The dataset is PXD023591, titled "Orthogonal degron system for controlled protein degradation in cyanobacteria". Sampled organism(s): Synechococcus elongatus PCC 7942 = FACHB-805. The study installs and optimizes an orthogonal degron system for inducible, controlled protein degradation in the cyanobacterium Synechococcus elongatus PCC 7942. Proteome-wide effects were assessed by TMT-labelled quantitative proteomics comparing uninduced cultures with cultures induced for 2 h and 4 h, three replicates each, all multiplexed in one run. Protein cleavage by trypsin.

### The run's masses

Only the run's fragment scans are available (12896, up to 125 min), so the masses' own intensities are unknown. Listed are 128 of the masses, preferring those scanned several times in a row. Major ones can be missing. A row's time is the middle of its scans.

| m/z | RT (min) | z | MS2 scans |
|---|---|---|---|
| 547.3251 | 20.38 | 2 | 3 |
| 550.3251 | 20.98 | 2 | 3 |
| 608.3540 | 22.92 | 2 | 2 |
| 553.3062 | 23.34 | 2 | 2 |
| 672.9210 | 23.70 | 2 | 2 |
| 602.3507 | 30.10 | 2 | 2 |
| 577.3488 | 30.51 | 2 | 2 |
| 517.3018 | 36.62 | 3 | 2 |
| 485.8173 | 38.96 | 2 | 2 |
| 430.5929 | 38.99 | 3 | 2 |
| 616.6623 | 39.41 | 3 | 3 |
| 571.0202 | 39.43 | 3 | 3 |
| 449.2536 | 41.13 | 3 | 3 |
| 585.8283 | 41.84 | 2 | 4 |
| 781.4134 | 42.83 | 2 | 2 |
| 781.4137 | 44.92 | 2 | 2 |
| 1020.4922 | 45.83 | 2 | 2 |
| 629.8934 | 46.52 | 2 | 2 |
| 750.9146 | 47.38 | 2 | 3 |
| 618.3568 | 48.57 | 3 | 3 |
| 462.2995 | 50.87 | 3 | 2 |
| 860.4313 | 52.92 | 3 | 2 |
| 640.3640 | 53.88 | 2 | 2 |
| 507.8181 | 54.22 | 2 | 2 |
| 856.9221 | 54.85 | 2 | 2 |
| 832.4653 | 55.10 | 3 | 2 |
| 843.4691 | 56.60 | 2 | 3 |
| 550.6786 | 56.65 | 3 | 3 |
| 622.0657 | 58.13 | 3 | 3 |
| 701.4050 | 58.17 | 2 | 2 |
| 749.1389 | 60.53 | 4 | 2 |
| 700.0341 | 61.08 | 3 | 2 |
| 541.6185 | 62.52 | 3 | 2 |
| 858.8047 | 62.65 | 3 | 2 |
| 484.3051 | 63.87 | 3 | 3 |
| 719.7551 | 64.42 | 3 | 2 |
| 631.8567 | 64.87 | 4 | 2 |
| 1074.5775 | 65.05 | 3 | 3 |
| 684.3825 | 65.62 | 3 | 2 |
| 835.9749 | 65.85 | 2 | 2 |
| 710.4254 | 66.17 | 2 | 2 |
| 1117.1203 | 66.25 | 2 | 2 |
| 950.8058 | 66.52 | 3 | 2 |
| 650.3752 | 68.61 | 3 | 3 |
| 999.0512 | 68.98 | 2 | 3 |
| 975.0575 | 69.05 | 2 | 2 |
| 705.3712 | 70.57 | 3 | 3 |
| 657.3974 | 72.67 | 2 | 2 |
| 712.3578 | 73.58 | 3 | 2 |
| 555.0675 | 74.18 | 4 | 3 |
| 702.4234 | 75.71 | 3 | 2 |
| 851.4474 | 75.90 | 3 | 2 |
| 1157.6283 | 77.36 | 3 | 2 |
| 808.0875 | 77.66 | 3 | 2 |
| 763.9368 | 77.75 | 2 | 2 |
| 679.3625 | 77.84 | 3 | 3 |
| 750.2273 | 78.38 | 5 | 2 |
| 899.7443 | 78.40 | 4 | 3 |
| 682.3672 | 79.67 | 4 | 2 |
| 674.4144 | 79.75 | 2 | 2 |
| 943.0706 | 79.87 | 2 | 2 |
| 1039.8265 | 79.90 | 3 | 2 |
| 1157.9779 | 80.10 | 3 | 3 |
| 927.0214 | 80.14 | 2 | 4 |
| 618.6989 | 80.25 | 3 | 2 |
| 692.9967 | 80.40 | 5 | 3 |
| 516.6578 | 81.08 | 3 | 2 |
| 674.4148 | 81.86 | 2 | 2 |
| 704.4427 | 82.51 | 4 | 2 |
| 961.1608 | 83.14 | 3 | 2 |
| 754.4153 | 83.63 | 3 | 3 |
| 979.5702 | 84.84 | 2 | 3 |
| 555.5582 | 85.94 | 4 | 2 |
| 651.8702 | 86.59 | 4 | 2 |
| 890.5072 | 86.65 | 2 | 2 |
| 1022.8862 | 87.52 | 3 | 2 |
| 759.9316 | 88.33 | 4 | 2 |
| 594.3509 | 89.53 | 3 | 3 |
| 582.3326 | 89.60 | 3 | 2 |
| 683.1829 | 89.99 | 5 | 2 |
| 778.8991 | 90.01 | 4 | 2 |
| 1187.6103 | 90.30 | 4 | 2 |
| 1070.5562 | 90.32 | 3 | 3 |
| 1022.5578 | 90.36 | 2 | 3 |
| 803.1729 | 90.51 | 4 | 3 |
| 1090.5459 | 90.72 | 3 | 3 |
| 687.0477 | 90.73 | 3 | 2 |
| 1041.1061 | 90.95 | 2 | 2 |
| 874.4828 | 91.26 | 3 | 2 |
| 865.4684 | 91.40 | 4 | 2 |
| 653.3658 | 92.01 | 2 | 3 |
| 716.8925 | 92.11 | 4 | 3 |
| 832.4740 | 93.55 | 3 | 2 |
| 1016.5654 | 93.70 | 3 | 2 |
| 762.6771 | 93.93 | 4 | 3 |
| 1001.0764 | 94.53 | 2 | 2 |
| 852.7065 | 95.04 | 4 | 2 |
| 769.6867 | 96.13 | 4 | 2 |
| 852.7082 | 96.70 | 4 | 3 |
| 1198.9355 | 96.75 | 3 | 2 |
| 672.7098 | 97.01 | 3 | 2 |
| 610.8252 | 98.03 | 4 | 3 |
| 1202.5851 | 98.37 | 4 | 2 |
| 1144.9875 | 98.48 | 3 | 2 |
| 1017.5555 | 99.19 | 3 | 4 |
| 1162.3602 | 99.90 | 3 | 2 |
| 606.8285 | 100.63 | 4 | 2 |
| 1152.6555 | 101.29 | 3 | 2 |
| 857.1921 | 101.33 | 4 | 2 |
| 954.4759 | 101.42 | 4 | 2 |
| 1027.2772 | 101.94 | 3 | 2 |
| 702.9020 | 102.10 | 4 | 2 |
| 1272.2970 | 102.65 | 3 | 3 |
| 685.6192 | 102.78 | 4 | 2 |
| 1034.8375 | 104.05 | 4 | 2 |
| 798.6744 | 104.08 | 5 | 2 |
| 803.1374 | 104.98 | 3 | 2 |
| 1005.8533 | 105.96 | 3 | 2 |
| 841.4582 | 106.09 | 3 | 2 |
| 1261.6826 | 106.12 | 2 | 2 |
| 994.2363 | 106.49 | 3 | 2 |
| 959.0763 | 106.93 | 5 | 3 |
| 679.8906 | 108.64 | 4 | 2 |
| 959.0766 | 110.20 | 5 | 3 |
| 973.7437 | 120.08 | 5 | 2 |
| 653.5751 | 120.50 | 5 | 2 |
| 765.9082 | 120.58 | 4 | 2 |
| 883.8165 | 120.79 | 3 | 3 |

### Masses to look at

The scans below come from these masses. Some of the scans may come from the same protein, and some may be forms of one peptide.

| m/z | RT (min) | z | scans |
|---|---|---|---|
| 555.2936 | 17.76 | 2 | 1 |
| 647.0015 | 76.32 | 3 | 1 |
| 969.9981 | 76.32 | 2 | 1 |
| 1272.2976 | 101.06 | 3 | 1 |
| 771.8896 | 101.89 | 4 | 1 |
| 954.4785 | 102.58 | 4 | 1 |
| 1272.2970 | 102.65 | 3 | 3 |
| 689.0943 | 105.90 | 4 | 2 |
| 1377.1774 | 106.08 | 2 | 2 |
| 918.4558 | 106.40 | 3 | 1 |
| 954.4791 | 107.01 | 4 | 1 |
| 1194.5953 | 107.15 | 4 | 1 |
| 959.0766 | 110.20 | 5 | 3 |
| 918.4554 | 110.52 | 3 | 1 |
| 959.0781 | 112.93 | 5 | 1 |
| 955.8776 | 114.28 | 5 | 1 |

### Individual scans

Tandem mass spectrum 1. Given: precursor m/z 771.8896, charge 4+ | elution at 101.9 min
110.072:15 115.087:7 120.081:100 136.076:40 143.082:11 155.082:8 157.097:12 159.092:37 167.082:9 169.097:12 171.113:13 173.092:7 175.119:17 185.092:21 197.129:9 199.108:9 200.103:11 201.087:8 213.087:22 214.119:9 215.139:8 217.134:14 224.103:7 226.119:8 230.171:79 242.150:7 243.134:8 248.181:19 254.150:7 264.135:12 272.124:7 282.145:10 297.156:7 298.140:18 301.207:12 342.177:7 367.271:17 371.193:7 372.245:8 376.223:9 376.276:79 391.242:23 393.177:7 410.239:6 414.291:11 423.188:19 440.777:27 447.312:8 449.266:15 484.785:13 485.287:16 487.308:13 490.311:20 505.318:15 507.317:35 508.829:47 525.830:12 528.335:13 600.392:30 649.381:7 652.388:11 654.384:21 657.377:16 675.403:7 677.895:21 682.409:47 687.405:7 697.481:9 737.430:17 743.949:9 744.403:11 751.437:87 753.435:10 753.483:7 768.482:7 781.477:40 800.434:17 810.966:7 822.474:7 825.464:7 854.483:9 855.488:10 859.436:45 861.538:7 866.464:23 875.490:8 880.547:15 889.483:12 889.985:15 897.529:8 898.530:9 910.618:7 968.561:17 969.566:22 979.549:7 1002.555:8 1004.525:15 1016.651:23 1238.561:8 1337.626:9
Likeliest peptide: (tmt)-AINESDM(ox)TMVPDPTTAWIDPFMK(tmt)
How sure: more likely than not, 75%
Competing matches: (tmt)-AINESDMTM(ox)VPDPTTAWIDPFMK(tmt) [less likely, 25%]
Source protein: Glutamine synthetase (Synpcc7942_2156, Q31L83)
Marked peaks (first sequence):
- 120.081: imm F
- 159.092: imm W
- 230.171: cleaved tag
- 301.207: b1
- 371.193: internal-PTTA
- 376.223: y4^2
- 376.276: y1
- 414.291: b2
- 507.317: y2
- 528.335: b3
- 654.384: y3
- 657.377: b4
- 744.403: b5
- 751.437: y4
- 859.436: b6
- 866.464: y5
- 979.549: y6
- 1238.561: b9
- 1337.626: b10
Probably mixed in: (tmt)-AVSLPAEAIASAFTTFEK(tmt), charge 3, m/z 771.11; its peaks: b3 487.308, y2 505.318, b4 600.392, y3 652.388, y4 753.435, b6 768.482, y5 854.483, b7 897.529, b8 968.561

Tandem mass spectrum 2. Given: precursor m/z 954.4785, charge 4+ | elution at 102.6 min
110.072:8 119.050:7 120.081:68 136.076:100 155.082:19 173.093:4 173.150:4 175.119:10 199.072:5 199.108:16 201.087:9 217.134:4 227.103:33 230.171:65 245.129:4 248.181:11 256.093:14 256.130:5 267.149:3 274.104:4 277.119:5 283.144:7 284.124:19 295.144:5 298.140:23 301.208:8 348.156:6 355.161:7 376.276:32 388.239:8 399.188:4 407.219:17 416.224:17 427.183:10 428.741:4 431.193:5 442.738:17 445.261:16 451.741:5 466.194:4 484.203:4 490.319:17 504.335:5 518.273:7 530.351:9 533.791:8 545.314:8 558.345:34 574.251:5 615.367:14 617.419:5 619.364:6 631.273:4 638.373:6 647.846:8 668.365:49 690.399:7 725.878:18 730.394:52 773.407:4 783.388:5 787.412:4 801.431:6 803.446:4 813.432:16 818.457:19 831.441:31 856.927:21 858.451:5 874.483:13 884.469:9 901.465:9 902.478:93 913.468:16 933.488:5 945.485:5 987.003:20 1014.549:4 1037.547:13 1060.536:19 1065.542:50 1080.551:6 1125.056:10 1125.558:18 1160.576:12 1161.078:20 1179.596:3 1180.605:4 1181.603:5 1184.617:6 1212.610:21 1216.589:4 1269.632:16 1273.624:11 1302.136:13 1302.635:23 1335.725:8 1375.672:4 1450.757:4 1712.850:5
Likeliest peptide: (tmt)-ASGIGDTAYFGPEAEFFIFDDVRFDQAENK(tmt)
How sure: almost certain, 99%
Competing matches: none
Source protein: Glutamine synthetase (Synpcc7942_2156, Q31L83)
Marked peaks:
- 120.081: imm F
- 136.076: imm Y
- 155.082: internal-GP
- 173.093: internal-TA
- 199.108: internal-PE-28
- 201.087: internal-EA
- 227.103: internal-PE
- 230.171: cleaved tag
- 256.093: internal-GDT-18
- 267.149: internal-FF-28
- 274.104: internal-GDT
- 277.119: internal-EF
- 284.124: internal-GPE
- 295.144: internal-FF
- 298.140: internal-PEA
- 301.208: b1
- 348.156: internal-AEF
- 355.161: internal-GPEA
- 376.276: y1
- 388.239: b2
- 427.183: internal-PEAE
- 431.193: internal-FGPE
- 445.261: b3
- 490.319: y2
- 518.273: internal-DVRF
- 530.351: a4
- 558.345: b4
- 574.251: internal-PEAEF
- 615.367: b5
- 619.364: y3
- 668.365: y9^2
- 690.399: y4
- 725.878: y10^2
- 730.394: b6
- 783.388: y11^2
- 801.431: y5-17
- 803.446: a7
- 813.432: b7-18
- 818.457: y5
- 831.441: b7
- 856.927: y12^2
- 874.483: a8
- 884.469: b8-18
- 902.478: b8
- 913.468: y13^2
- 933.488: y6
- 987.003: y14^2
- 1037.547: a9
- 1060.536: y15^2
- 1065.542: b9
- 1080.551: y7
- 1125.056: y16^2
- 1125.558: y16^2+i
- 1160.576: y17^2
- 1161.078: y17^2+i
- 1184.617: a10
- 1212.610: b10
- 1216.589: y18-17^2
- 1269.632: b11
- 1273.624: y19^2
- 1302.136: y20^2
- 1302.635: y20^2+i
- 1335.725: y9
- 1375.672: y21^2
- 1450.757: y10
- 1712.850: y12

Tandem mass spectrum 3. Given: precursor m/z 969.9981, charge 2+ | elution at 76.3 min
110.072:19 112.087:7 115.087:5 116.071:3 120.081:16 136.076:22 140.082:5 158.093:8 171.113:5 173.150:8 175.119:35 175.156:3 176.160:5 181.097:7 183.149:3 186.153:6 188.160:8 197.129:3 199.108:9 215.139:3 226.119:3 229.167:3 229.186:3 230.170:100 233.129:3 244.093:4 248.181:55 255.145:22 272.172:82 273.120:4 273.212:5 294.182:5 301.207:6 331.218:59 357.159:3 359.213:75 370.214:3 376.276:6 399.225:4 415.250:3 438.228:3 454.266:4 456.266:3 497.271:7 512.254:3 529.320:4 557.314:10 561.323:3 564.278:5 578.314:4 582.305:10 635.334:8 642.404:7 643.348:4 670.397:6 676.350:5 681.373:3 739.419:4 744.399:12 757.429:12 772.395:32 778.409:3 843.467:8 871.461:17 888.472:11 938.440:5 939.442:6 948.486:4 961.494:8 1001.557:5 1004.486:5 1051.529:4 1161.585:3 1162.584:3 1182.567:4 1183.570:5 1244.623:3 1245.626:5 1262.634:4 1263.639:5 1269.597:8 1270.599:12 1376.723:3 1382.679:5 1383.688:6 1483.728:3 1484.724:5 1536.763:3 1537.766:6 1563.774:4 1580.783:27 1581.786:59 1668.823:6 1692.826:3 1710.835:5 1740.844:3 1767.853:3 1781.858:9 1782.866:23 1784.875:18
Likeliest peptide: (tmt)-EPTLSMIC(cam)TIYEPR
How sure: almost certain, 99%
Competing matches: none
Source protein: Glutamine synthetase (Synpcc7942_2156, Q31L83)
Marked peaks:
- 112.087: imm R-17
- 136.076: imm Y
- 158.093: y1-17
- 171.113: internal-PT-28
- 175.119: y1
- 181.097: internal-PT-18
- 197.129: internal-TL-18
- 199.108: internal-PT
- 215.139: internal-TL
- 230.170: cleaved tag
- 255.145: y2-17
- 272.172: y2
- 331.218: a1
- 359.213: b1
- 399.225: internal-PTLS
- 456.266: b2
- 529.320: a3
- 557.314: b3
- 564.278: y4
- 642.404: a4
- 643.348: internal-PTLSMI
- 670.397: b4
- 739.419: b5-18
- 757.429: b5
- 778.409: y6
- 888.472: b6
- 938.440: y7
- 939.442: y7+i
- 1001.557: b7
- 1051.529: y8
- 1161.585: b8
- 1162.584: b8+i
- 1182.567: y9
- 1183.570: y9+i
- 1244.623: b9-18
- 1262.634: b9
- 1263.639: b9+i
- 1269.597: y10
- 1382.679: y11
- 1383.688: y11+i
- 1483.728: y12
- 1484.724: y12+i
- 1580.783: y13

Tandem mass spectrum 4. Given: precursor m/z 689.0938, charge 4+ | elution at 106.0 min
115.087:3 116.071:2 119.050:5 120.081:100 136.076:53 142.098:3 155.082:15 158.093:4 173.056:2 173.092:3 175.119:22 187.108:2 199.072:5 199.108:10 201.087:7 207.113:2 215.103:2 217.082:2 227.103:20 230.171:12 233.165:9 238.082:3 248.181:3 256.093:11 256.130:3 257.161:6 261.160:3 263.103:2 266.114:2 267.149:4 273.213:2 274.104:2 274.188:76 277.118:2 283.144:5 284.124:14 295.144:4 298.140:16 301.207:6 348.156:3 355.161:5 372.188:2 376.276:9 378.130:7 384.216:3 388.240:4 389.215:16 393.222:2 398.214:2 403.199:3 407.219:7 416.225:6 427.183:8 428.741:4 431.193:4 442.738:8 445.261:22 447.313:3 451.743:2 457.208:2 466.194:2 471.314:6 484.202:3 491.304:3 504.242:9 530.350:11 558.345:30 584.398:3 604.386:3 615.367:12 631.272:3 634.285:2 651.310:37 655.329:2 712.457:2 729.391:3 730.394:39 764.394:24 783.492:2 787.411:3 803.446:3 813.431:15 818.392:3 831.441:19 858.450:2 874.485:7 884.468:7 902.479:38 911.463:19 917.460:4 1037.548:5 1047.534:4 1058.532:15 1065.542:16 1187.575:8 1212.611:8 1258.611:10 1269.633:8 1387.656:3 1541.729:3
Relative to scan 2, this peptide measures about 1061.54 Da lighter. Shared peaks include scan 2's b4, b5, b6, b7, b8, b9, b10 and b11. Shifted by that mass: scan 2's y9 to 274.188 (y2 here), y10 to 389.215 (y3 here), y12 to 651.310 (y5 here).
Likeliest peptide: (tmt)-ASGIGDTAYFGPEAEFFIFDDVR
How sure: highly likely, 90%
Competing matches: none
Source protein: Glutamine synthetase (Synpcc7942_2156, Q31L83)
Marked peaks:
- 120.081: imm F
- 136.076: imm Y
- 155.082: internal-GP
- 158.093: y1-17
- 173.056: internal-GD
- 173.092: internal-TA
- 175.119: y1
- 187.108: internal-DV-28
- 199.072: internal-DT-18
- 199.108: internal-PE-28
- 201.087: internal-EA
- 215.103: internal-DV
- 217.082: internal-DT
- 227.103: internal-PE
- 230.171: cleaved tag
- 233.165: internal-FI-28
- 256.093: internal-GDT-18
- 257.161: y2-17
- 261.160: internal-FI
- 263.103: internal-FD
- 266.114: internal-GPE-18
- 267.149: internal-FF-28
- 273.213: a1
- 274.104: internal-GDT
- 274.188: y2
- 277.118: internal-EF
- 284.124: internal-GPE
- 295.144: internal-FF
- 298.140: internal-PEA
- 301.207: b1
- 348.156: internal-AEF
- 355.161: internal-GPEA
- 372.188: y3-17
- 378.130: internal-FDD
- 388.240: b2
- 389.215: y3
- 427.183: internal-PEAE
- 431.193: internal-FGPE
- 445.261: b3
- 504.242: y4
- 530.350: a4
- 558.345: b4
- 615.367: b5
- 634.285: y5-17
- 651.310: y5
- 730.394: b6
- 764.394: y6
- 803.446: a7
- 813.431: b7-18
- 831.441: b7
- 874.485: a8
- 884.468: b8-18
- 902.479: b8
- 911.463: y7
- 1037.548: a9
- 1047.534: b9-18
- 1058.532: y8
- 1065.542: b9
- 1187.575: y9
- 1212.611: b10
- 1258.611: y10
- 1269.633: b11
- 1387.656: y11
- 1541.729: y13

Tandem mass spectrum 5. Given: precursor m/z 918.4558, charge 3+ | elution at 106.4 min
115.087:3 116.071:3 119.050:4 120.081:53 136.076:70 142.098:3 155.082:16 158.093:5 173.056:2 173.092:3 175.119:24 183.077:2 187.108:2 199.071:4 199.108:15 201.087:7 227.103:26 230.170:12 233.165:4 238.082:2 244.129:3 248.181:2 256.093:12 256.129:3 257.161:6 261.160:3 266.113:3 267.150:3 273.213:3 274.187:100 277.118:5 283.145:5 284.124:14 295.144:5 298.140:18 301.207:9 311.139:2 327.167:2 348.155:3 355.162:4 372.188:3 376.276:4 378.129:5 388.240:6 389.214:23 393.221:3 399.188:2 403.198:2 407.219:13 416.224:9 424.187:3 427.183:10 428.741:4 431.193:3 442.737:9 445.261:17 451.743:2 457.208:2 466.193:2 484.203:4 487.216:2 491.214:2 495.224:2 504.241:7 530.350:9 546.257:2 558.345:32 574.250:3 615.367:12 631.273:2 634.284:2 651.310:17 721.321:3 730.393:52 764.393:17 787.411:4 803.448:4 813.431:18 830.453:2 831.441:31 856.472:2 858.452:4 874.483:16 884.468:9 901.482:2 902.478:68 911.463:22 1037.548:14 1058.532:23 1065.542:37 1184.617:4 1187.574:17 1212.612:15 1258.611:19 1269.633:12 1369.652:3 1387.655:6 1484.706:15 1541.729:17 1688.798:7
Same neutral mass as scan 4, at another charge and at about the same time. The peaks in common include scan 4's y5, y6, y7, y8, y9, y10, y11 and y13.
Likeliest peptide: (tmt)-ASGIGDTAYFGPEAEFFIFDDVR
How sure: highly likely, 90%
Competing matches: none
Source protein: Glutamine synthetase (Synpcc7942_2156, Q31L83)
Marked peaks:
- 120.081: imm F
- 136.076: imm Y
- 155.082: internal-GP
- 158.093: y1-17
- 173.056: internal-GD
- 173.092: internal-TA
- 175.119: y1
- 183.077: internal-EA-18
- 199.108: internal-PE-28
- 201.087: internal-EA
- 227.103: internal-PE
- 230.170: cleaved tag
- 233.165: internal-FI-28
- 257.161: y2-17
- 261.160: internal-FI
- 266.113: internal-GPE-18
- 267.150: internal-FF-28
- 273.213: a1
- 274.187: y2
- 277.118: internal-EF
- 283.145: internal-YF-28
- 284.124: internal-GPE
- 295.144: internal-FF
- 298.140: internal-PEA
- 301.207: b1
- 311.139: internal-YF
- 348.155: internal-AEF
- 355.162: internal-GPEA
- 372.188: y3-17
- 378.129: internal-FDD
- 388.240: b2
- 389.214: y3
- 424.187: internal-EFF
- 427.183: internal-PEAE
- 431.193: internal-FGPE
- 445.261: b3
- 487.216: y4-17
- 491.214: internal-IFDD
- 495.224: internal-AEFF
- 504.241: y4
- 530.350: a4
- 558.345: b4
- 574.250: internal-PEAEF
- 615.367: b5
- 634.284: y5-17
- 651.310: y5
- 721.321: internal-PEAEFF
- 730.393: b6
- 764.393: y6
- 803.448: a7
- 813.431: b7-18
- 831.441: b7
- 874.483: a8
- 884.468: b8-18
- 902.478: b8
- 911.463: y7
- 1037.548: a9
- 1058.532: y8
- 1065.542: b9
- 1184.617: a10
- 1187.574: y9
- 1212.612: b10
- 1258.611: y10
- 1269.633: b11
- 1369.652: y11-18
- 1387.655: y11
- 1484.706: y12
- 1541.729: y13
- 1688.798: y14

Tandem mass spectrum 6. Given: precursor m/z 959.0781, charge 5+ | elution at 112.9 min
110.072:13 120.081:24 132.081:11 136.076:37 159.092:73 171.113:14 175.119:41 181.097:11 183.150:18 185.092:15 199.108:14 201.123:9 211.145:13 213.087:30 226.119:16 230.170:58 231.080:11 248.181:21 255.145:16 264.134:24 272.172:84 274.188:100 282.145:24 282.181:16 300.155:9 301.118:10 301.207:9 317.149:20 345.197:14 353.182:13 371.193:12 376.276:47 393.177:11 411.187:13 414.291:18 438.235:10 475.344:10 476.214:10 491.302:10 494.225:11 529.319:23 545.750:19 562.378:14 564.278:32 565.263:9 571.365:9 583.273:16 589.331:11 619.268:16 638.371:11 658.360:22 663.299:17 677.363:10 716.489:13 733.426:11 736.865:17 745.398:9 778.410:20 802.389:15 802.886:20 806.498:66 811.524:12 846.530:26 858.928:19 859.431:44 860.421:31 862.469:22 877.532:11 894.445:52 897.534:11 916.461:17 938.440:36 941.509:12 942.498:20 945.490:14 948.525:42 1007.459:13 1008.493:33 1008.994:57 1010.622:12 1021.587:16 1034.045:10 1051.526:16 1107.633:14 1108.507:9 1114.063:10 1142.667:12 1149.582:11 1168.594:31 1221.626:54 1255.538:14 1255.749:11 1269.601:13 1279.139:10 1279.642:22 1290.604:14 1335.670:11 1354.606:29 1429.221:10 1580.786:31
Against scan 3, the neutral mass is about 2852.37 Da heavier. Recurring here: that scan's y1, y2, y4, y6, y7, y8, y10 and y13.
Likeliest peptide: (tmt)-AINESDM(ox)TM(ox)VPDPTTAWIDPFMK(tmt)EPTLSMIC(cam)TIYEPR
How sure: highly likely, 90%
Competing matches: none
Source protein: Glutamine synthetase (Synpcc7942_2156, Q31L83)
Marked peaks:
- 120.081: imm F
- 136.076: imm Y
- 159.092: imm W
- 175.119: y1
- 230.170: cleaved tag
- 255.145: y2-17
- 272.172: y2
- 282.145: internal-PTT-18
- 300.155: internal-PTT
- 301.207: b1
- 371.193: internal-PTTA
- 411.187: internal-PDPT
- 414.291: b2
- 564.278: y4
- 583.273: y9-17^2
- 677.363: y5
- 733.426: internal-PFMK(tmt)
- 778.410: y6
- 859.431: b6
- 862.469: internal-PFMK(tmt)E
- 938.440: y7
- 1034.045: y15^2
- 1051.526: y8
- 1221.626: y18^2
- 1269.601: y10
- 1279.139: y19^2
- 1279.642: y19^2+i
- 1335.670: y20^2
- 1580.786: y13

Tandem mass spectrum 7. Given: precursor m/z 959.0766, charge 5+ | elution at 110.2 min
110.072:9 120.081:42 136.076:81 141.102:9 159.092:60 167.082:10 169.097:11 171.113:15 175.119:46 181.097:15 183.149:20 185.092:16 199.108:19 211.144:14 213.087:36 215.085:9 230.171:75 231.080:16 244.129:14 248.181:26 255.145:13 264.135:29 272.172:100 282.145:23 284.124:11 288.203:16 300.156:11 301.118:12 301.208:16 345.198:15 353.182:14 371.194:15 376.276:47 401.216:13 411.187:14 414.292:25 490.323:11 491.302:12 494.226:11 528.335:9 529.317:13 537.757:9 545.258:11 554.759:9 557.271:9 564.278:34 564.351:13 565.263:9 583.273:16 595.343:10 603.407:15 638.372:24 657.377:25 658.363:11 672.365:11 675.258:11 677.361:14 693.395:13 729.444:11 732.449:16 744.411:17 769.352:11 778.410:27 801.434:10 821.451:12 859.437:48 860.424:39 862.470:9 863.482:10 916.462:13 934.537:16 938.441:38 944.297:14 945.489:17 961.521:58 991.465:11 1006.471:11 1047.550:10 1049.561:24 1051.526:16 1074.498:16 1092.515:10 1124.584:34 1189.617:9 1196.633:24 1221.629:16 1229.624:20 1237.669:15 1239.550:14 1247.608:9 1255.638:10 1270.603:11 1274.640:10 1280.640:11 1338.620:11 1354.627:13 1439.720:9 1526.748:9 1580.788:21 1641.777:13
Likeliest peptide: (tmt)-AINESDM(ox)TM(ox)VPDPTTAWIDPFMK(tmt)EPTLSMIC(cam)TIYEPR
How sure: about even, 45%
Competing matches: (tmt)-AINESDM(ox)TMVPDPTTAWIDPFM(ox)K(tmt)EPTLSMIC(cam)TIYEPR [less likely, 35%]
Source protein: Glutamine synthetase (Synpcc7942_2156, Q31L83), if the peptide is right
Marked peaks (first sequence):
- 120.081: imm F
- 136.076: imm Y
- 159.092: imm W
- 175.119: y1
- 230.171: cleaved tag
- 255.145: y2-17
- 272.172: y2
- 282.145: internal-PTT-18
- 300.156: internal-PTT
- 301.208: b1
- 371.194: internal-PTTA
- 401.216: y3
- 411.187: internal-PDPT
- 414.292: b2
- 528.335: b3
- 557.271: internal-PTTAW
- 564.278: y4
- 583.273: y9-17^2
- 657.377: b4
- 677.361: y5
- 744.411: b5
- 778.410: y6
- 859.437: b6
- 862.470: internal-PFMK(tmt)E
- 938.441: y7
- 1006.471: b7
- 1051.526: y8
- 1221.629: y18^2
- 1580.788: y13

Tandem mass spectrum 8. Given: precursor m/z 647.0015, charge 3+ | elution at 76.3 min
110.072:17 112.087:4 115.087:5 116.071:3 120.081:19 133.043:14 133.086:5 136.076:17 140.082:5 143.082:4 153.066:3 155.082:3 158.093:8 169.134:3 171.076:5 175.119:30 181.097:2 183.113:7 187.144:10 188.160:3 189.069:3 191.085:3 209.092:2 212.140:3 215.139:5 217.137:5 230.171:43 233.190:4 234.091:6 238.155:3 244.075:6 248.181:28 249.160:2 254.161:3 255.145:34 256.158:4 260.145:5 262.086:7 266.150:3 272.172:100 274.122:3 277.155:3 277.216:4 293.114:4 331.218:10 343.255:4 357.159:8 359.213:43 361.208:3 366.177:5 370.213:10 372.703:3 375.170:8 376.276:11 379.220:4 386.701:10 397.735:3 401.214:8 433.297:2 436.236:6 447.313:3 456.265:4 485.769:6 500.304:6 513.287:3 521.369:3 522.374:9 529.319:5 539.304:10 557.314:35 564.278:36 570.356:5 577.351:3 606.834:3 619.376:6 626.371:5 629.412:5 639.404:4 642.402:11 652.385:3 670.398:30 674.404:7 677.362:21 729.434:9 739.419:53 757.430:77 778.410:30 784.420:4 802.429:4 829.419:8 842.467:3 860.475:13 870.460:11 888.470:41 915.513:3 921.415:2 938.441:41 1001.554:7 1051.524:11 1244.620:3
Same neutral mass as scan 3, in a different charge state and at about the same time. The peaks in common include scan 3's b6, b7, y1, y2, y4, y6, y7 and y8.
Likeliest peptide: (tmt)-EPTLSMIC(cam)TIYEPR
How sure: almost certain, 99%
Competing matches: none
Source protein: Glutamine synthetase (Synpcc7942_2156, Q31L83)
Marked peaks:
- 112.087: imm R-17
- 133.043: imm C(cam)
- 136.076: imm Y
- 158.093: y1-17
- 175.119: y1
- 187.144: internal-TL-28
- 215.139: internal-TL
- 230.171: cleaved tag
- 234.091: internal-C(cam)T-28
- 244.075: internal-C(cam)T-18
- 249.160: internal-IY-28
- 254.161: y2-18
- 255.145: y2-17
- 262.086: internal-C(cam)T
- 272.172: y2
- 274.122: internal-IC(cam)
- 277.155: internal-IY
- 293.114: internal-YE
- 331.218: a1
- 357.159: internal-IC(cam)T-18
- 359.213: b1
- 375.170: internal-IC(cam)T
- 401.214: y3
- 456.265: b2
- 529.319: a3
- 539.304: b3-18
- 557.314: b3
- 564.278: y4
- 642.402: a4
- 652.385: b4-18
- 670.398: b4
- 677.362: y5
- 729.434: a5
- 739.419: b5-18
- 757.430: b5
- 778.410: y6
- 860.475: a6
- 870.460: b6-18
- 888.470: b6
- 921.415: y7-17
- 938.441: y7
- 1001.554: b7
- 1051.524: y8
- 1244.620: b9-18

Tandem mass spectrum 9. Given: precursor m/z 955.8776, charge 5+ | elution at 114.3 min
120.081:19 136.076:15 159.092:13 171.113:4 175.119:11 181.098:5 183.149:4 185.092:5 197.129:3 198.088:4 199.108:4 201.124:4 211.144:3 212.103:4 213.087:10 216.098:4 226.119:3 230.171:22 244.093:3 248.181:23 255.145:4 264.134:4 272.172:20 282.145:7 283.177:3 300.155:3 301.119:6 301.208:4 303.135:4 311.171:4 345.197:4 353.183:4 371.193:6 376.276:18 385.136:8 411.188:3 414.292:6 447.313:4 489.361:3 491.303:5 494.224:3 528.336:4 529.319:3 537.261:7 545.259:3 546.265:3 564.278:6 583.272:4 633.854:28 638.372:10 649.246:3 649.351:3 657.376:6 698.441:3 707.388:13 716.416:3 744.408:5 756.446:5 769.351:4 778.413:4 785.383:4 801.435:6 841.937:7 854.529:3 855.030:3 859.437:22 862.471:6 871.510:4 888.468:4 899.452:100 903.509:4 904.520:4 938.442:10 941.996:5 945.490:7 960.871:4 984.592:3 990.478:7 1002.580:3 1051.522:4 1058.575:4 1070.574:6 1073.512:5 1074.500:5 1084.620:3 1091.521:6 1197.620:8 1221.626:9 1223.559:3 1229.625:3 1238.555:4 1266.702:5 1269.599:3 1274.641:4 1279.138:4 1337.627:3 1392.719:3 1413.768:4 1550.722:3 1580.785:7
Relative to scan 6, the neutral mass is about 16.00 Da lighter. Shared peaks include scan 6's y4, y6, y7, y8, y10, y13, y18^2 and y19^2.
Likeliest peptide: (tmt)-AINESDMTM(ox)VPDPTTAWIDPFMK(tmt)EPTLSMIC(cam)TIYEPR
How sure: highly likely, 90%
Competing matches: none
Source protein: Glutamine synthetase (Synpcc7942_2156, Q31L83)
Marked peaks:
- 120.081: imm F
- 136.076: imm Y
- 159.092: imm W
- 175.119: y1
- 230.171: cleaved tag
- 255.145: y2-17
- 272.172: y2
- 282.145: internal-PTT-18
- 300.155: internal-PTT
- 301.208: b1
- 371.193: internal-PTTA
- 411.188: internal-PDPT
- 414.292: b2
- 528.336: b3
- 546.265: y4-18
- 564.278: y4
- 583.272: y9-17^2
- 657.376: b4
- 716.416: a5
- 744.408: b5
- 778.413: y6
- 859.437: b6
- 862.471: internal-PFMK(tmt)E
- 938.442: y7
- 990.478: b7
- 1051.522: y8
- 1073.512: b8-18
- 1074.500: b8-17
- 1091.521: b8
- 1221.626: y18^2
- 1238.555: b9
- 1269.599: y10
- 1279.138: y19^2
- 1337.627: b10
- 1580.785: y13

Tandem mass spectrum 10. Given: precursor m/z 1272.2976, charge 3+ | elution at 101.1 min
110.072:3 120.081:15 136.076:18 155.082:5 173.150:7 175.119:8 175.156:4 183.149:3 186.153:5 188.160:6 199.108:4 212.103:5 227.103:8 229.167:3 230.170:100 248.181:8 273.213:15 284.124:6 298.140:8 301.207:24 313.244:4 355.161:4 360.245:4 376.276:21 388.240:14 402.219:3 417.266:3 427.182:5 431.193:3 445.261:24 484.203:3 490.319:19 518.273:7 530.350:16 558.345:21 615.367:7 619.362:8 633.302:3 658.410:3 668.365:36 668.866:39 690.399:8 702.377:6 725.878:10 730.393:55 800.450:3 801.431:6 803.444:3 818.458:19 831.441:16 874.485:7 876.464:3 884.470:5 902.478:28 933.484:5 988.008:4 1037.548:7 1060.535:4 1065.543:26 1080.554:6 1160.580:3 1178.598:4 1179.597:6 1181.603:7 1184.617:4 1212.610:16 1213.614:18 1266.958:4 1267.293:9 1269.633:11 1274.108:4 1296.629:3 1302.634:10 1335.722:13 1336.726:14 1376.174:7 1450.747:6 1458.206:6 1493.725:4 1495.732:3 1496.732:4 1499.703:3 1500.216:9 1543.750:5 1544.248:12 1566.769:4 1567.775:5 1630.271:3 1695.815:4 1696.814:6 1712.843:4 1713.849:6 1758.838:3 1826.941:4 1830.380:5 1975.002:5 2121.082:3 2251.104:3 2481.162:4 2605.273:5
The same neutral mass as scan 2, in a different charge state, but 2 min earlier. The peaks in common include that scan's y7, y9, y9^2, y10, y10^2, y12, y15^2 and y17^2.
Likeliest peptide: (tmt)-ASGIGDTAYFGPEAEFFIFDDVRFDQAENK(tmt)
How sure: almost certain, 99%
Competing matches: none
Source protein: Glutamine synthetase (Synpcc7942_2156, Q31L83)
Marked peaks:
- 120.081: imm F
- 136.076: imm Y
- 155.082: internal-GP
- 199.108: internal-PE-28
- 227.103: internal-PE
- 230.170: cleaved tag
- 273.213: a1
- 284.124: internal-GPE
- 298.140: internal-PEA
- 301.207: b1
- 355.161: internal-GPEA
- 360.245: a2
- 376.276: y1
- 388.240: b2
- 417.266: a3
- 427.182: internal-PEAE
- 431.193: internal-FGPE
- 445.261: b3
- 490.319: y2
- 518.273: internal-DVRF
- 530.350: a4
- 558.345: b4
- 615.367: b5
- 619.362: y3
- 668.365: y9^2
- 668.866: y9^2+i
- 690.399: y4
- 725.878: y10^2
- 730.393: b6
- 800.450: y5-18
- 801.431: y5-17
- 803.444: a7
- 818.458: y5
- 831.441: b7
- 874.485: a8
- 884.470: b8-18
- 902.478: b8
- 933.484: y6
- 1037.548: a9
- 1060.535: y15^2
- 1065.543: b9
- 1080.554: y7
- 1160.580: y17^2
- 1184.617: a10
- 1212.610: b10
- 1213.614: b10+i
- 1269.633: b11
- 1335.722: y9
- 1336.726: y9+i
- 1450.747: y10
- 1495.732: b13
- 1496.732: b13+i
- 1566.769: b14
- 1567.775: b14+i
- 1695.815: b15
- 1696.814: b15+i
- 1712.843: y12
- 1713.849: y12+i

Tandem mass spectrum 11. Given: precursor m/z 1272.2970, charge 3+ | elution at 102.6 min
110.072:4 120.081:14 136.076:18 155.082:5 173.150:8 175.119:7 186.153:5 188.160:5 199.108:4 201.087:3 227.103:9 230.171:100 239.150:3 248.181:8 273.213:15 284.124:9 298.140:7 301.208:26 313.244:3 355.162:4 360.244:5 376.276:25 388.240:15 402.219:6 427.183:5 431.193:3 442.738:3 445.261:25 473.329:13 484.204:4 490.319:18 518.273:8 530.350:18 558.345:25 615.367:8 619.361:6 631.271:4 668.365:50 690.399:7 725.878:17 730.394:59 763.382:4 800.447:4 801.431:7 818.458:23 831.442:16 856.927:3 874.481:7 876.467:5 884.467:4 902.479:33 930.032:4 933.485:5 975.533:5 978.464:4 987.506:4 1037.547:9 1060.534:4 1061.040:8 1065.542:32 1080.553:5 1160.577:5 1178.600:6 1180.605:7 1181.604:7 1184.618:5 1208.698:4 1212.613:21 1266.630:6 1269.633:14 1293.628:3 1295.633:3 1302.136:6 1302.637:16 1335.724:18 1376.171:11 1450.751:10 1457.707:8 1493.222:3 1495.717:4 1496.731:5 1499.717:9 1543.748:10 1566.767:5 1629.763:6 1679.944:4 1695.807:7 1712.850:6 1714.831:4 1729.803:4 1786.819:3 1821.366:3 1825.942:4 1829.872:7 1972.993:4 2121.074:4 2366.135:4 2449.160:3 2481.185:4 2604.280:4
Same precursor as scan 10, but 2 min later. Shared peaks include scan 10's y7, y9, y9^2, y10, y10^2, y12, y15^2 and y17^2.
Likeliest peptide: (tmt)-ASGIGDTAYFGPEAEFFIFDDVRFDQAENK(tmt)
How sure: almost certain, 99%
Competing matches: none
Source protein: Glutamine synthetase (Synpcc7942_2156, Q31L83)
Marked peaks:
- 120.081: imm F
- 136.076: imm Y
- 155.082: internal-GP
- 199.108: internal-PE-28
- 201.087: internal-EA
- 227.103: internal-PE
- 230.171: cleaved tag
- 273.213: a1
- 284.124: internal-GPE
- 298.140: internal-PEA
- 301.208: b1
- 355.162: internal-GPEA
- 360.244: a2
- 376.276: y1
- 388.240: b2
- 427.183: internal-PEAE
- 431.193: internal-FGPE
- 445.261: b3
- 490.319: y2
- 518.273: internal-DVRF
- 530.350: a4
- 558.345: b4
- 615.367: b5
- 619.361: y3
- 668.365: y9^2
- 690.399: y4
- 725.878: y10^2
- 730.394: b6
- 800.447: y5-18
- 801.431: y5-17
- 818.458: y5
- 831.442: b7
- 856.927: y12^2
- 874.481: a8
- 884.467: b8-18
- 902.479: b8
- 933.485: y6
- 1037.547: a9
- 1060.534: y15^2
- 1061.040: y15^2+i
- 1065.542: b9
- 1080.553: y7
- 1160.577: y17^2
- 1184.618: a10
- 1212.613: b10
- 1269.633: b11
- 1293.628: y20-17^2
- 1302.136: y20^2
- 1302.637: y20^2+i
- 1335.724: y9
- 1450.751: y10
- 1495.717: b13
- 1496.731: b13+i
- 1566.767: b14
- 1695.807: b15
- 1712.850: y12
- 1825.942: y13
- 1972.993: y14

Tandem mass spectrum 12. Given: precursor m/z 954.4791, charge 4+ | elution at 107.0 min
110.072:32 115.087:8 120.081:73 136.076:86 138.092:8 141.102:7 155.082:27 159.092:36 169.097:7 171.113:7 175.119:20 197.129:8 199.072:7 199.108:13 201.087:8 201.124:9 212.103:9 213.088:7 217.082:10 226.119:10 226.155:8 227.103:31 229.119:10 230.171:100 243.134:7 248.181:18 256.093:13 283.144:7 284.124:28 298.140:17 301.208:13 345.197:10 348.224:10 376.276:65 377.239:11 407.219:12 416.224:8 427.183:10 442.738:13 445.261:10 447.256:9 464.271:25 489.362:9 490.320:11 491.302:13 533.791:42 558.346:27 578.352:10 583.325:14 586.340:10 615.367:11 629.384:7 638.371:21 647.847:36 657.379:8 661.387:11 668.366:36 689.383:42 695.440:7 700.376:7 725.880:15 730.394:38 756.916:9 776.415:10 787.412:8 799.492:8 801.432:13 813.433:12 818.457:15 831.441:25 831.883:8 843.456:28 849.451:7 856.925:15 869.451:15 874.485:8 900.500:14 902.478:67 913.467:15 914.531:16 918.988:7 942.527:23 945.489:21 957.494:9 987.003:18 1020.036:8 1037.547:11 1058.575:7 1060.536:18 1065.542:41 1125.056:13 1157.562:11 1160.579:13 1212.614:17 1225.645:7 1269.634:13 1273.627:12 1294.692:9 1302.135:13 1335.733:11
Same precursor as scan 2, but 4 min later. Shared peaks include scan 2's y12^2, y13^2, y14^2, y15^2, y16^2, y17^2, y19^2 and y20^2.
Likeliest peptide: (tmt)-ASGIGDTAYFGPEAEFFIFDDVRFDQAENK(tmt)
How sure: almost certain, 99%
Competing matches: none
Source protein: Glutamine synthetase (Synpcc7942_2156, Q31L83)
Marked peaks:
- 120.081: imm F
- 136.076: imm Y
- 155.082: internal-GP
- 171.113: internal-GI
- 199.072: internal-DT-18
- 199.108: internal-PE-28
- 201.087: internal-EA
- 217.082: internal-DT
- 227.103: internal-PE
- 230.171: cleaved tag
- 284.124: internal-GPE
- 298.140: internal-PEA
- 301.208: b1
- 376.276: y1
- 427.183: internal-PEAE
- 445.261: b3
- 490.320: y2
- 558.346: b4
- 615.367: b5
- 668.366: y9^2
- 725.880: y10^2
- 730.394: b6
- 801.432: y5-17
- 813.433: b7-18
- 818.457: y5
- 831.441: b7
- 856.925: y12^2
- 874.485: a8
- 902.478: b8
- 913.467: y13^2
- 987.003: y14^2
- 1037.547: a9
- 1060.536: y15^2
- 1065.542: b9
- 1125.056: y16^2
- 1160.579: y17^2
- 1212.614: b10
- 1269.634: b11
- 1273.627: y19^2
- 1302.135: y20^2
- 1335.733: y9

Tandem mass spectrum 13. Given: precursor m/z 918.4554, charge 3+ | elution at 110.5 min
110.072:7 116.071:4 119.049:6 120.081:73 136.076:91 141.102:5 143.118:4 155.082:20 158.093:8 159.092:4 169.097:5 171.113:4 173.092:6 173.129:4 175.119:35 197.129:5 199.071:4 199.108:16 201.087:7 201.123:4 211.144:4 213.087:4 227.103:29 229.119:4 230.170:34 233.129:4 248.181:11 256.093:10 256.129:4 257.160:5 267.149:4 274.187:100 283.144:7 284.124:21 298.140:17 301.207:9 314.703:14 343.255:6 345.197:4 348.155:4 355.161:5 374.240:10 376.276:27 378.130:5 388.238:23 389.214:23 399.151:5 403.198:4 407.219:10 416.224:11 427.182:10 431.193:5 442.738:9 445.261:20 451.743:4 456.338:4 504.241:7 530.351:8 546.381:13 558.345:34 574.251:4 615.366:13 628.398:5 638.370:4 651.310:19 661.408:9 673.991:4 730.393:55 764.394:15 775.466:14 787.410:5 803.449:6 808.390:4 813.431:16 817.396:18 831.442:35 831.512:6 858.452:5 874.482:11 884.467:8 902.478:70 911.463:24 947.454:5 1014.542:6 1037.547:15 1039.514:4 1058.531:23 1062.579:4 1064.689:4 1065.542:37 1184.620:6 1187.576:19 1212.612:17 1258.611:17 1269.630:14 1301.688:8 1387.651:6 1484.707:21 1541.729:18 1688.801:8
The same precursor as scan 5, but 4 min later. The peaks in common include that scan's y7, y8, y9, y10, y11, y12, y13 and y14.
Likeliest peptide: (tmt)-ASGIGDTAYFGPEAEFFIFDDVR
How sure: almost certain, 99%
Competing matches: none
Source protein: Glutamine synthetase (Synpcc7942_2156, Q31L83)
Marked peaks:
- 120.081: imm F
- 136.076: imm Y
- 143.118: internal-GI-28
- 155.082: internal-GP
- 158.093: y1-17
- 171.113: internal-GI
- 173.092: internal-TA
- 175.119: y1
- 199.108: internal-PE-28
- 201.087: internal-EA
- 227.103: internal-PE
- 230.170: cleaved tag
- 257.160: y2-17
- 274.187: y2
- 284.124: internal-GPE
- 298.140: internal-PEA
- 301.207: b1
- 348.155: internal-AEF
- 355.161: internal-GPEA
- 378.130: internal-FDD
- 388.238: b2
- 389.214: y3
- 427.182: internal-PEAE
- 431.193: internal-FGPE
- 445.261: b3
- 504.241: y4
- 530.351: a4
- 558.345: b4
- 574.251: internal-PEAEF
- 615.366: b5
- 651.310: y5
- 730.393: b6
- 764.394: y6
- 803.449: a7
- 813.431: b7-18
- 831.442: b7
- 874.482: a8
- 884.467: b8-18
- 902.478: b8
- 911.463: y7
- 1037.547: a9
- 1058.531: y8
- 1065.542: b9
- 1184.620: a10
- 1187.576: y9
- 1212.612: b10
- 1258.611: y10
- 1269.630: b11
- 1387.651: y11
- 1484.707: y12
- 1541.729: y13
- 1688.801: y14

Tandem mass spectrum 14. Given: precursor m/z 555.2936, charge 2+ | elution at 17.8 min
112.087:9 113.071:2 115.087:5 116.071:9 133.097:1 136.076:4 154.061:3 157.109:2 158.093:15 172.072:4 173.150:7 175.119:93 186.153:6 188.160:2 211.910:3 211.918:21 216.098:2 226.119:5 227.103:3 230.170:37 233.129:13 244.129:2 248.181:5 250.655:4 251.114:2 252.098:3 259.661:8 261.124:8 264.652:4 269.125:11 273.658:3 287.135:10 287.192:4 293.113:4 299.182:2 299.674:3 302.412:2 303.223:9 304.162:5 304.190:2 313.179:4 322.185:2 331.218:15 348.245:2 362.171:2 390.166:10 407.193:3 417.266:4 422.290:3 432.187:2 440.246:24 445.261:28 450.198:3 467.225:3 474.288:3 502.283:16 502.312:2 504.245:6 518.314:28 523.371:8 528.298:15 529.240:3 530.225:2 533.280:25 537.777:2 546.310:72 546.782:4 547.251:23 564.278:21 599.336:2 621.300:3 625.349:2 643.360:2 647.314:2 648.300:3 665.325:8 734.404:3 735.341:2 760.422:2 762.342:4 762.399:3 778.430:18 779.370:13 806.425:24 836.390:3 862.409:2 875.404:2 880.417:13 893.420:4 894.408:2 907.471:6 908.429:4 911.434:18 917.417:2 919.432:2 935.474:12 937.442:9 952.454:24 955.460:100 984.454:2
Likeliest peptide: (tmt)-TNTPYER
How sure: almost certain, 99%
Competing matches: none
Source protein: Glutamine synthetase (Synpcc7942_2156, Q31L83)
Marked peaks:
- 112.087: imm R-17
- 136.076: imm Y
- 157.109: y1-18
- 158.093: y1-17
- 175.119: y1
- 216.098: internal-NT
- 230.170: cleaved tag
- 233.129: internal-PY-28
- 261.124: internal-PY
- 287.135: y2-17
- 293.113: internal-YE
- 303.223: a1
- 304.162: y2
- 331.218: b1
- 362.171: internal-TPY
- 390.166: internal-PYE
- 417.266: a2
- 445.261: b2
- 450.198: y3-17
- 467.225: y3
- 518.314: a3
- 528.298: b3-18
- 546.310: b3
- 546.782: p-17^2
- 547.251: y4-17
- 564.278: y4
- 625.349: b4-18
- 643.360: b4
- 647.314: y5-18
- 648.300: y5-17
- 665.325: y5
- 762.342: y6-17
- 778.430: a5
- 779.370: y6
- 806.425: b5
- 907.471: a6
- 935.474: b6

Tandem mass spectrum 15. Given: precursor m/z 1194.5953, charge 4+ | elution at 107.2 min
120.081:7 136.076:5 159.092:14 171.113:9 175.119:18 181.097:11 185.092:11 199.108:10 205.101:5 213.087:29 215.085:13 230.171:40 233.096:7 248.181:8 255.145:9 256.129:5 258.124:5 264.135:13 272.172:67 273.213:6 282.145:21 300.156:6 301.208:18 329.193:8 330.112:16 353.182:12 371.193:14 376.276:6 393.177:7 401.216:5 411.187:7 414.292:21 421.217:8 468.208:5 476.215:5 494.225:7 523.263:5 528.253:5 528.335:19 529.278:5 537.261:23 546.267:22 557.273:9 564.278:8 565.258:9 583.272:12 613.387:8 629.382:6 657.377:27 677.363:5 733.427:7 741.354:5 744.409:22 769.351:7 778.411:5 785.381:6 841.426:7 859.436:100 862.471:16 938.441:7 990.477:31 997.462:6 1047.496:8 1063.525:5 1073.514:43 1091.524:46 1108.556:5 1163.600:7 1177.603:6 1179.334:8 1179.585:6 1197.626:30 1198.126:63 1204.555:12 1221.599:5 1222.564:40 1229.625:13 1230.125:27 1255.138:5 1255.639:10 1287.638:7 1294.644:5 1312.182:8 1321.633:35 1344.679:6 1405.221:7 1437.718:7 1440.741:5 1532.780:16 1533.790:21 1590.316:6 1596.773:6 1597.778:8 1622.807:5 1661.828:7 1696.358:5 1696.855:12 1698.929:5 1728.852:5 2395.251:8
The same neutral mass as scan 9, in a different charge state, but 7 min earlier. A modification may sit on another residue here, which would move the fragments between the two sites. Recurring here: scan 9's b6, b7, b8, y1, y2, y4, y6 and y7.
Likeliest peptide: (tmt)-AINESDMTMVPDPTTAWIDPFMK(tmt)EPTLSM(ox)IC(cam)TIYEPR
How sure: highly likely, 85%
Competing matches: none
Source protein: Glutamine synthetase (Synpcc7942_2156, Q31L83)
Marked peaks:
- 120.081: imm F
- 136.076: imm Y
- 159.092: imm W
- 171.113: internal-PT-28
- 175.119: y1
- 181.097: internal-PT-18
- 185.092: internal-PD-28
- 199.108: internal-PT
- 205.101: internal-MT-28
- 213.087: internal-PD
- 215.085: internal-MT-18
- 230.171: cleaved tag
- 233.096: internal-MT
- 255.145: y2-17
- 258.124: internal-AW
- 272.172: y2
- 273.213: a1
- 282.145: internal-PTT-18
- 300.156: internal-PTT
- 301.208: b1
- 371.193: internal-PTTA
- 401.216: y3
- 411.187: internal-PDPT
- 414.292: b2
- 528.335: b3
- 546.267: y4-18
- 557.273: internal-PTTAW
- 564.278: y4
- 583.272: internal-PDPTTA
- 629.382: a4
- 657.377: b4
- 677.363: y5
- 733.427: internal-PFMK(tmt)
- 741.354: y12-18^2
- 744.409: b5
- 778.411: y6
- 841.426: b6-18
- 859.436: b6
- 862.471: internal-PFMK(tmt)E
- 938.441: y7
- 990.477: b7
- 1063.525: a8
- 1073.514: b8-18
- 1091.524: b8
- 1197.626: y18-64^2
- 1198.126: y18-64^2+i
- 1204.555: b9-18
- 1221.599: y10-64
- 1222.564: b9
- 1229.625: y18^2
- 1230.125: y18^2+i
- 1321.633: b10
- 1532.780: y13-64
- 1533.790: y13-64+i
- 1596.773: y13
- 1597.778: y13+i
- 1661.828: y14-64

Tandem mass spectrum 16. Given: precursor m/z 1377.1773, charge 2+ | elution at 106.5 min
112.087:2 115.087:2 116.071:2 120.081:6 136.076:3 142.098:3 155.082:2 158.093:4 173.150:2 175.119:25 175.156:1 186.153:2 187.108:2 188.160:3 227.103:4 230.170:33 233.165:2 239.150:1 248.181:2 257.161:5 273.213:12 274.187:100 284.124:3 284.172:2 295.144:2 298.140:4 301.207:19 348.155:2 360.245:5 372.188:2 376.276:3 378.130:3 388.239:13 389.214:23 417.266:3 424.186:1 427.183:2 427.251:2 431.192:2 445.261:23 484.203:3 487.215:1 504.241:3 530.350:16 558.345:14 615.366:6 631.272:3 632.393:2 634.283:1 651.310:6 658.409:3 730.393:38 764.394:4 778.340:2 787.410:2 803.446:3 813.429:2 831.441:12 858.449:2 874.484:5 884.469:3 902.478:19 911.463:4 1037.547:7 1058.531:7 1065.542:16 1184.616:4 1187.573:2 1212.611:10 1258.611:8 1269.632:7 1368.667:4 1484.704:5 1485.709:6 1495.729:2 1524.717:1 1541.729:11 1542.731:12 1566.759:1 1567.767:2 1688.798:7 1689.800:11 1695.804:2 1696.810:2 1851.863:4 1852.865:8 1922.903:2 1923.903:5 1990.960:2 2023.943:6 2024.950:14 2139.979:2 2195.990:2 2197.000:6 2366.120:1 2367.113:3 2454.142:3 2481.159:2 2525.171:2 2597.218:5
The same neutral mass as scan 13, at another charge, but 4 min earlier. The peaks in common include that scan's y6, y7, y8, y9, y10, y12, y13 and y14.
Likeliest peptide: (tmt)-ASGIGDTAYFGPEAEFFIFDDVR
How sure: almost certain, 99%
Competing matches: none
Source protein: Glutamine synthetase (Synpcc7942_2156, Q31L83)
Marked peaks:
- 112.087: imm R-17
- 120.081: imm F
- 136.076: imm Y
- 155.082: internal-GP
- 158.093: y1-17
- 175.119: y1
- 227.103: internal-PE
- 230.170: cleaved tag
- 257.161: y2-17
- 273.213: a1
- 274.187: y2
- 284.124: internal-GPE
- 295.144: internal-FF
- 298.140: internal-PEA
- 301.207: b1
- 348.155: internal-AEF
- 360.245: a2
- 372.188: y3-17
- 378.130: internal-FDD
- 388.239: b2
- 389.214: y3
- 417.266: a3
- 424.186: internal-EFF
- 427.183: internal-PEAE
- 427.251: b3-18
- 431.192: internal-FGPE
- 445.261: b3
- 487.215: y4-17
- 504.241: y4
- 530.350: a4
- 558.345: b4
- 615.366: b5
- 634.283: y5-17
- 651.310: y5
- 730.393: b6
- 764.394: y6
- 803.446: a7
- 813.429: b7-18
- 831.441: b7
- 874.484: a8
- 884.469: b8-18
- 902.478: b8
- 911.463: y7
- 1037.547: a9
- 1058.531: y8
- 1065.542: b9
- 1184.616: a10
- 1187.573: y9
- 1212.611: b10
- 1258.611: y10
- 1269.632: b11
- 1368.667: p-17^2
- 1484.704: y12
- 1485.709: y12+i
- 1495.729: b13
- 1541.729: y13
- 1542.731: y13+i
- 1566.759: b14
- 1567.767: b14+i
- 1688.798: y14
- 1689.800: y14+i
- 1695.804: b15
- 1696.810: b15+i
- 1851.863: y15
- 1852.865: y15+i
- 1922.903: y16
- 1923.903: y16+i
- 2023.943: y17
- 2195.990: y19

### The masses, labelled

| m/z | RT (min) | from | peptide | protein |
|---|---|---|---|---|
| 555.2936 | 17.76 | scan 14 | (tmt)-TNTPYER | Glutamine synthetase (Q31L83) |
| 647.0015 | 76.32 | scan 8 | (tmt)-EPTLSMIC(cam)TIYEPR | Glutamine synthetase (Q31L83) |
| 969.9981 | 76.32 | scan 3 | (tmt)-EPTLSMIC(cam)TIYEPR | Glutamine synthetase (Q31L83) |
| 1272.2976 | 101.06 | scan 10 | (tmt)-ASGIGDTAYFGPEAEFFIFDDVRFDQAENK(tmt) | Glutamine synthetase (Q31L83) |
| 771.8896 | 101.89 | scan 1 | (tmt)-AINESDM(ox)TMVPDPTTAWIDPFMK(tmt) (site uncertain) | Glutamine synthetase (Q31L83) |
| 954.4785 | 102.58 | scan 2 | (tmt)-ASGIGDTAYFGPEAEFFIFDDVRFDQAENK(tmt) | Glutamine synthetase (Q31L83) |
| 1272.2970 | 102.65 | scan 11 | (tmt)-ASGIGDTAYFGPEAEFFIFDDVRFDQAENK(tmt) | Glutamine synthetase (Q31L83) |
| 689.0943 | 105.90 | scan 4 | (tmt)-ASGIGDTAYFGPEAEFFIFDDVR | Glutamine synthetase (Q31L83) |
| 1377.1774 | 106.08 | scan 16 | (tmt)-ASGIGDTAYFGPEAEFFIFDDVR | Glutamine synthetase (Q31L83) |
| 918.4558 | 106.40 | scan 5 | (tmt)-ASGIGDTAYFGPEAEFFIFDDVR | Glutamine synthetase (Q31L83) |
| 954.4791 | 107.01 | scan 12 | (tmt)-ASGIGDTAYFGPEAEFFIFDDVRFDQAENK(tmt) | Glutamine synthetase (Q31L83) |
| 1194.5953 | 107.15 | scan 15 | (tmt)-AINESDMTMVPDPTTAWIDPFMK(tmt)EPTLSM(ox)IC(cam)TIYEPR | Glutamine synthetase (Q31L83) |
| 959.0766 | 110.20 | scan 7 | (tmt)-AINESDM(ox)TM(ox)VPDPTTAWIDPFMK(tmt)EPTLSMIC(cam)TIYEPR (only a guess) | Glutamine synthetase (Q31L83), if the peptide is right |
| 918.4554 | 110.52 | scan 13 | (tmt)-ASGIGDTAYFGPEAEFFIFDDVR | Glutamine synthetase (Q31L83) |
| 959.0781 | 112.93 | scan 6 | (tmt)-AINESDM(ox)TM(ox)VPDPTTAWIDPFMK(tmt)EPTLSMIC(cam)TIYEPR | Glutamine synthetase (Q31L83) |
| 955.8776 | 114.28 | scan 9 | (tmt)-AINESDMTM(ox)VPDPTTAWIDPFMK(tmt)EPTLSMIC(cam)TIYEPR | Glutamine synthetase (Q31L83) |

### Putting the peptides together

- Scans 1, 2, 3, 4, 5, 6, 8, 9, 10, 11, 12, 13, 14, 15 and 16: 6 peptides of Glutamine synthetase (Synpcc7942_2156, Q31L83). These scans cover residues 62-105 and 120-149 of its 473 residues. Scan 7 may belong here too.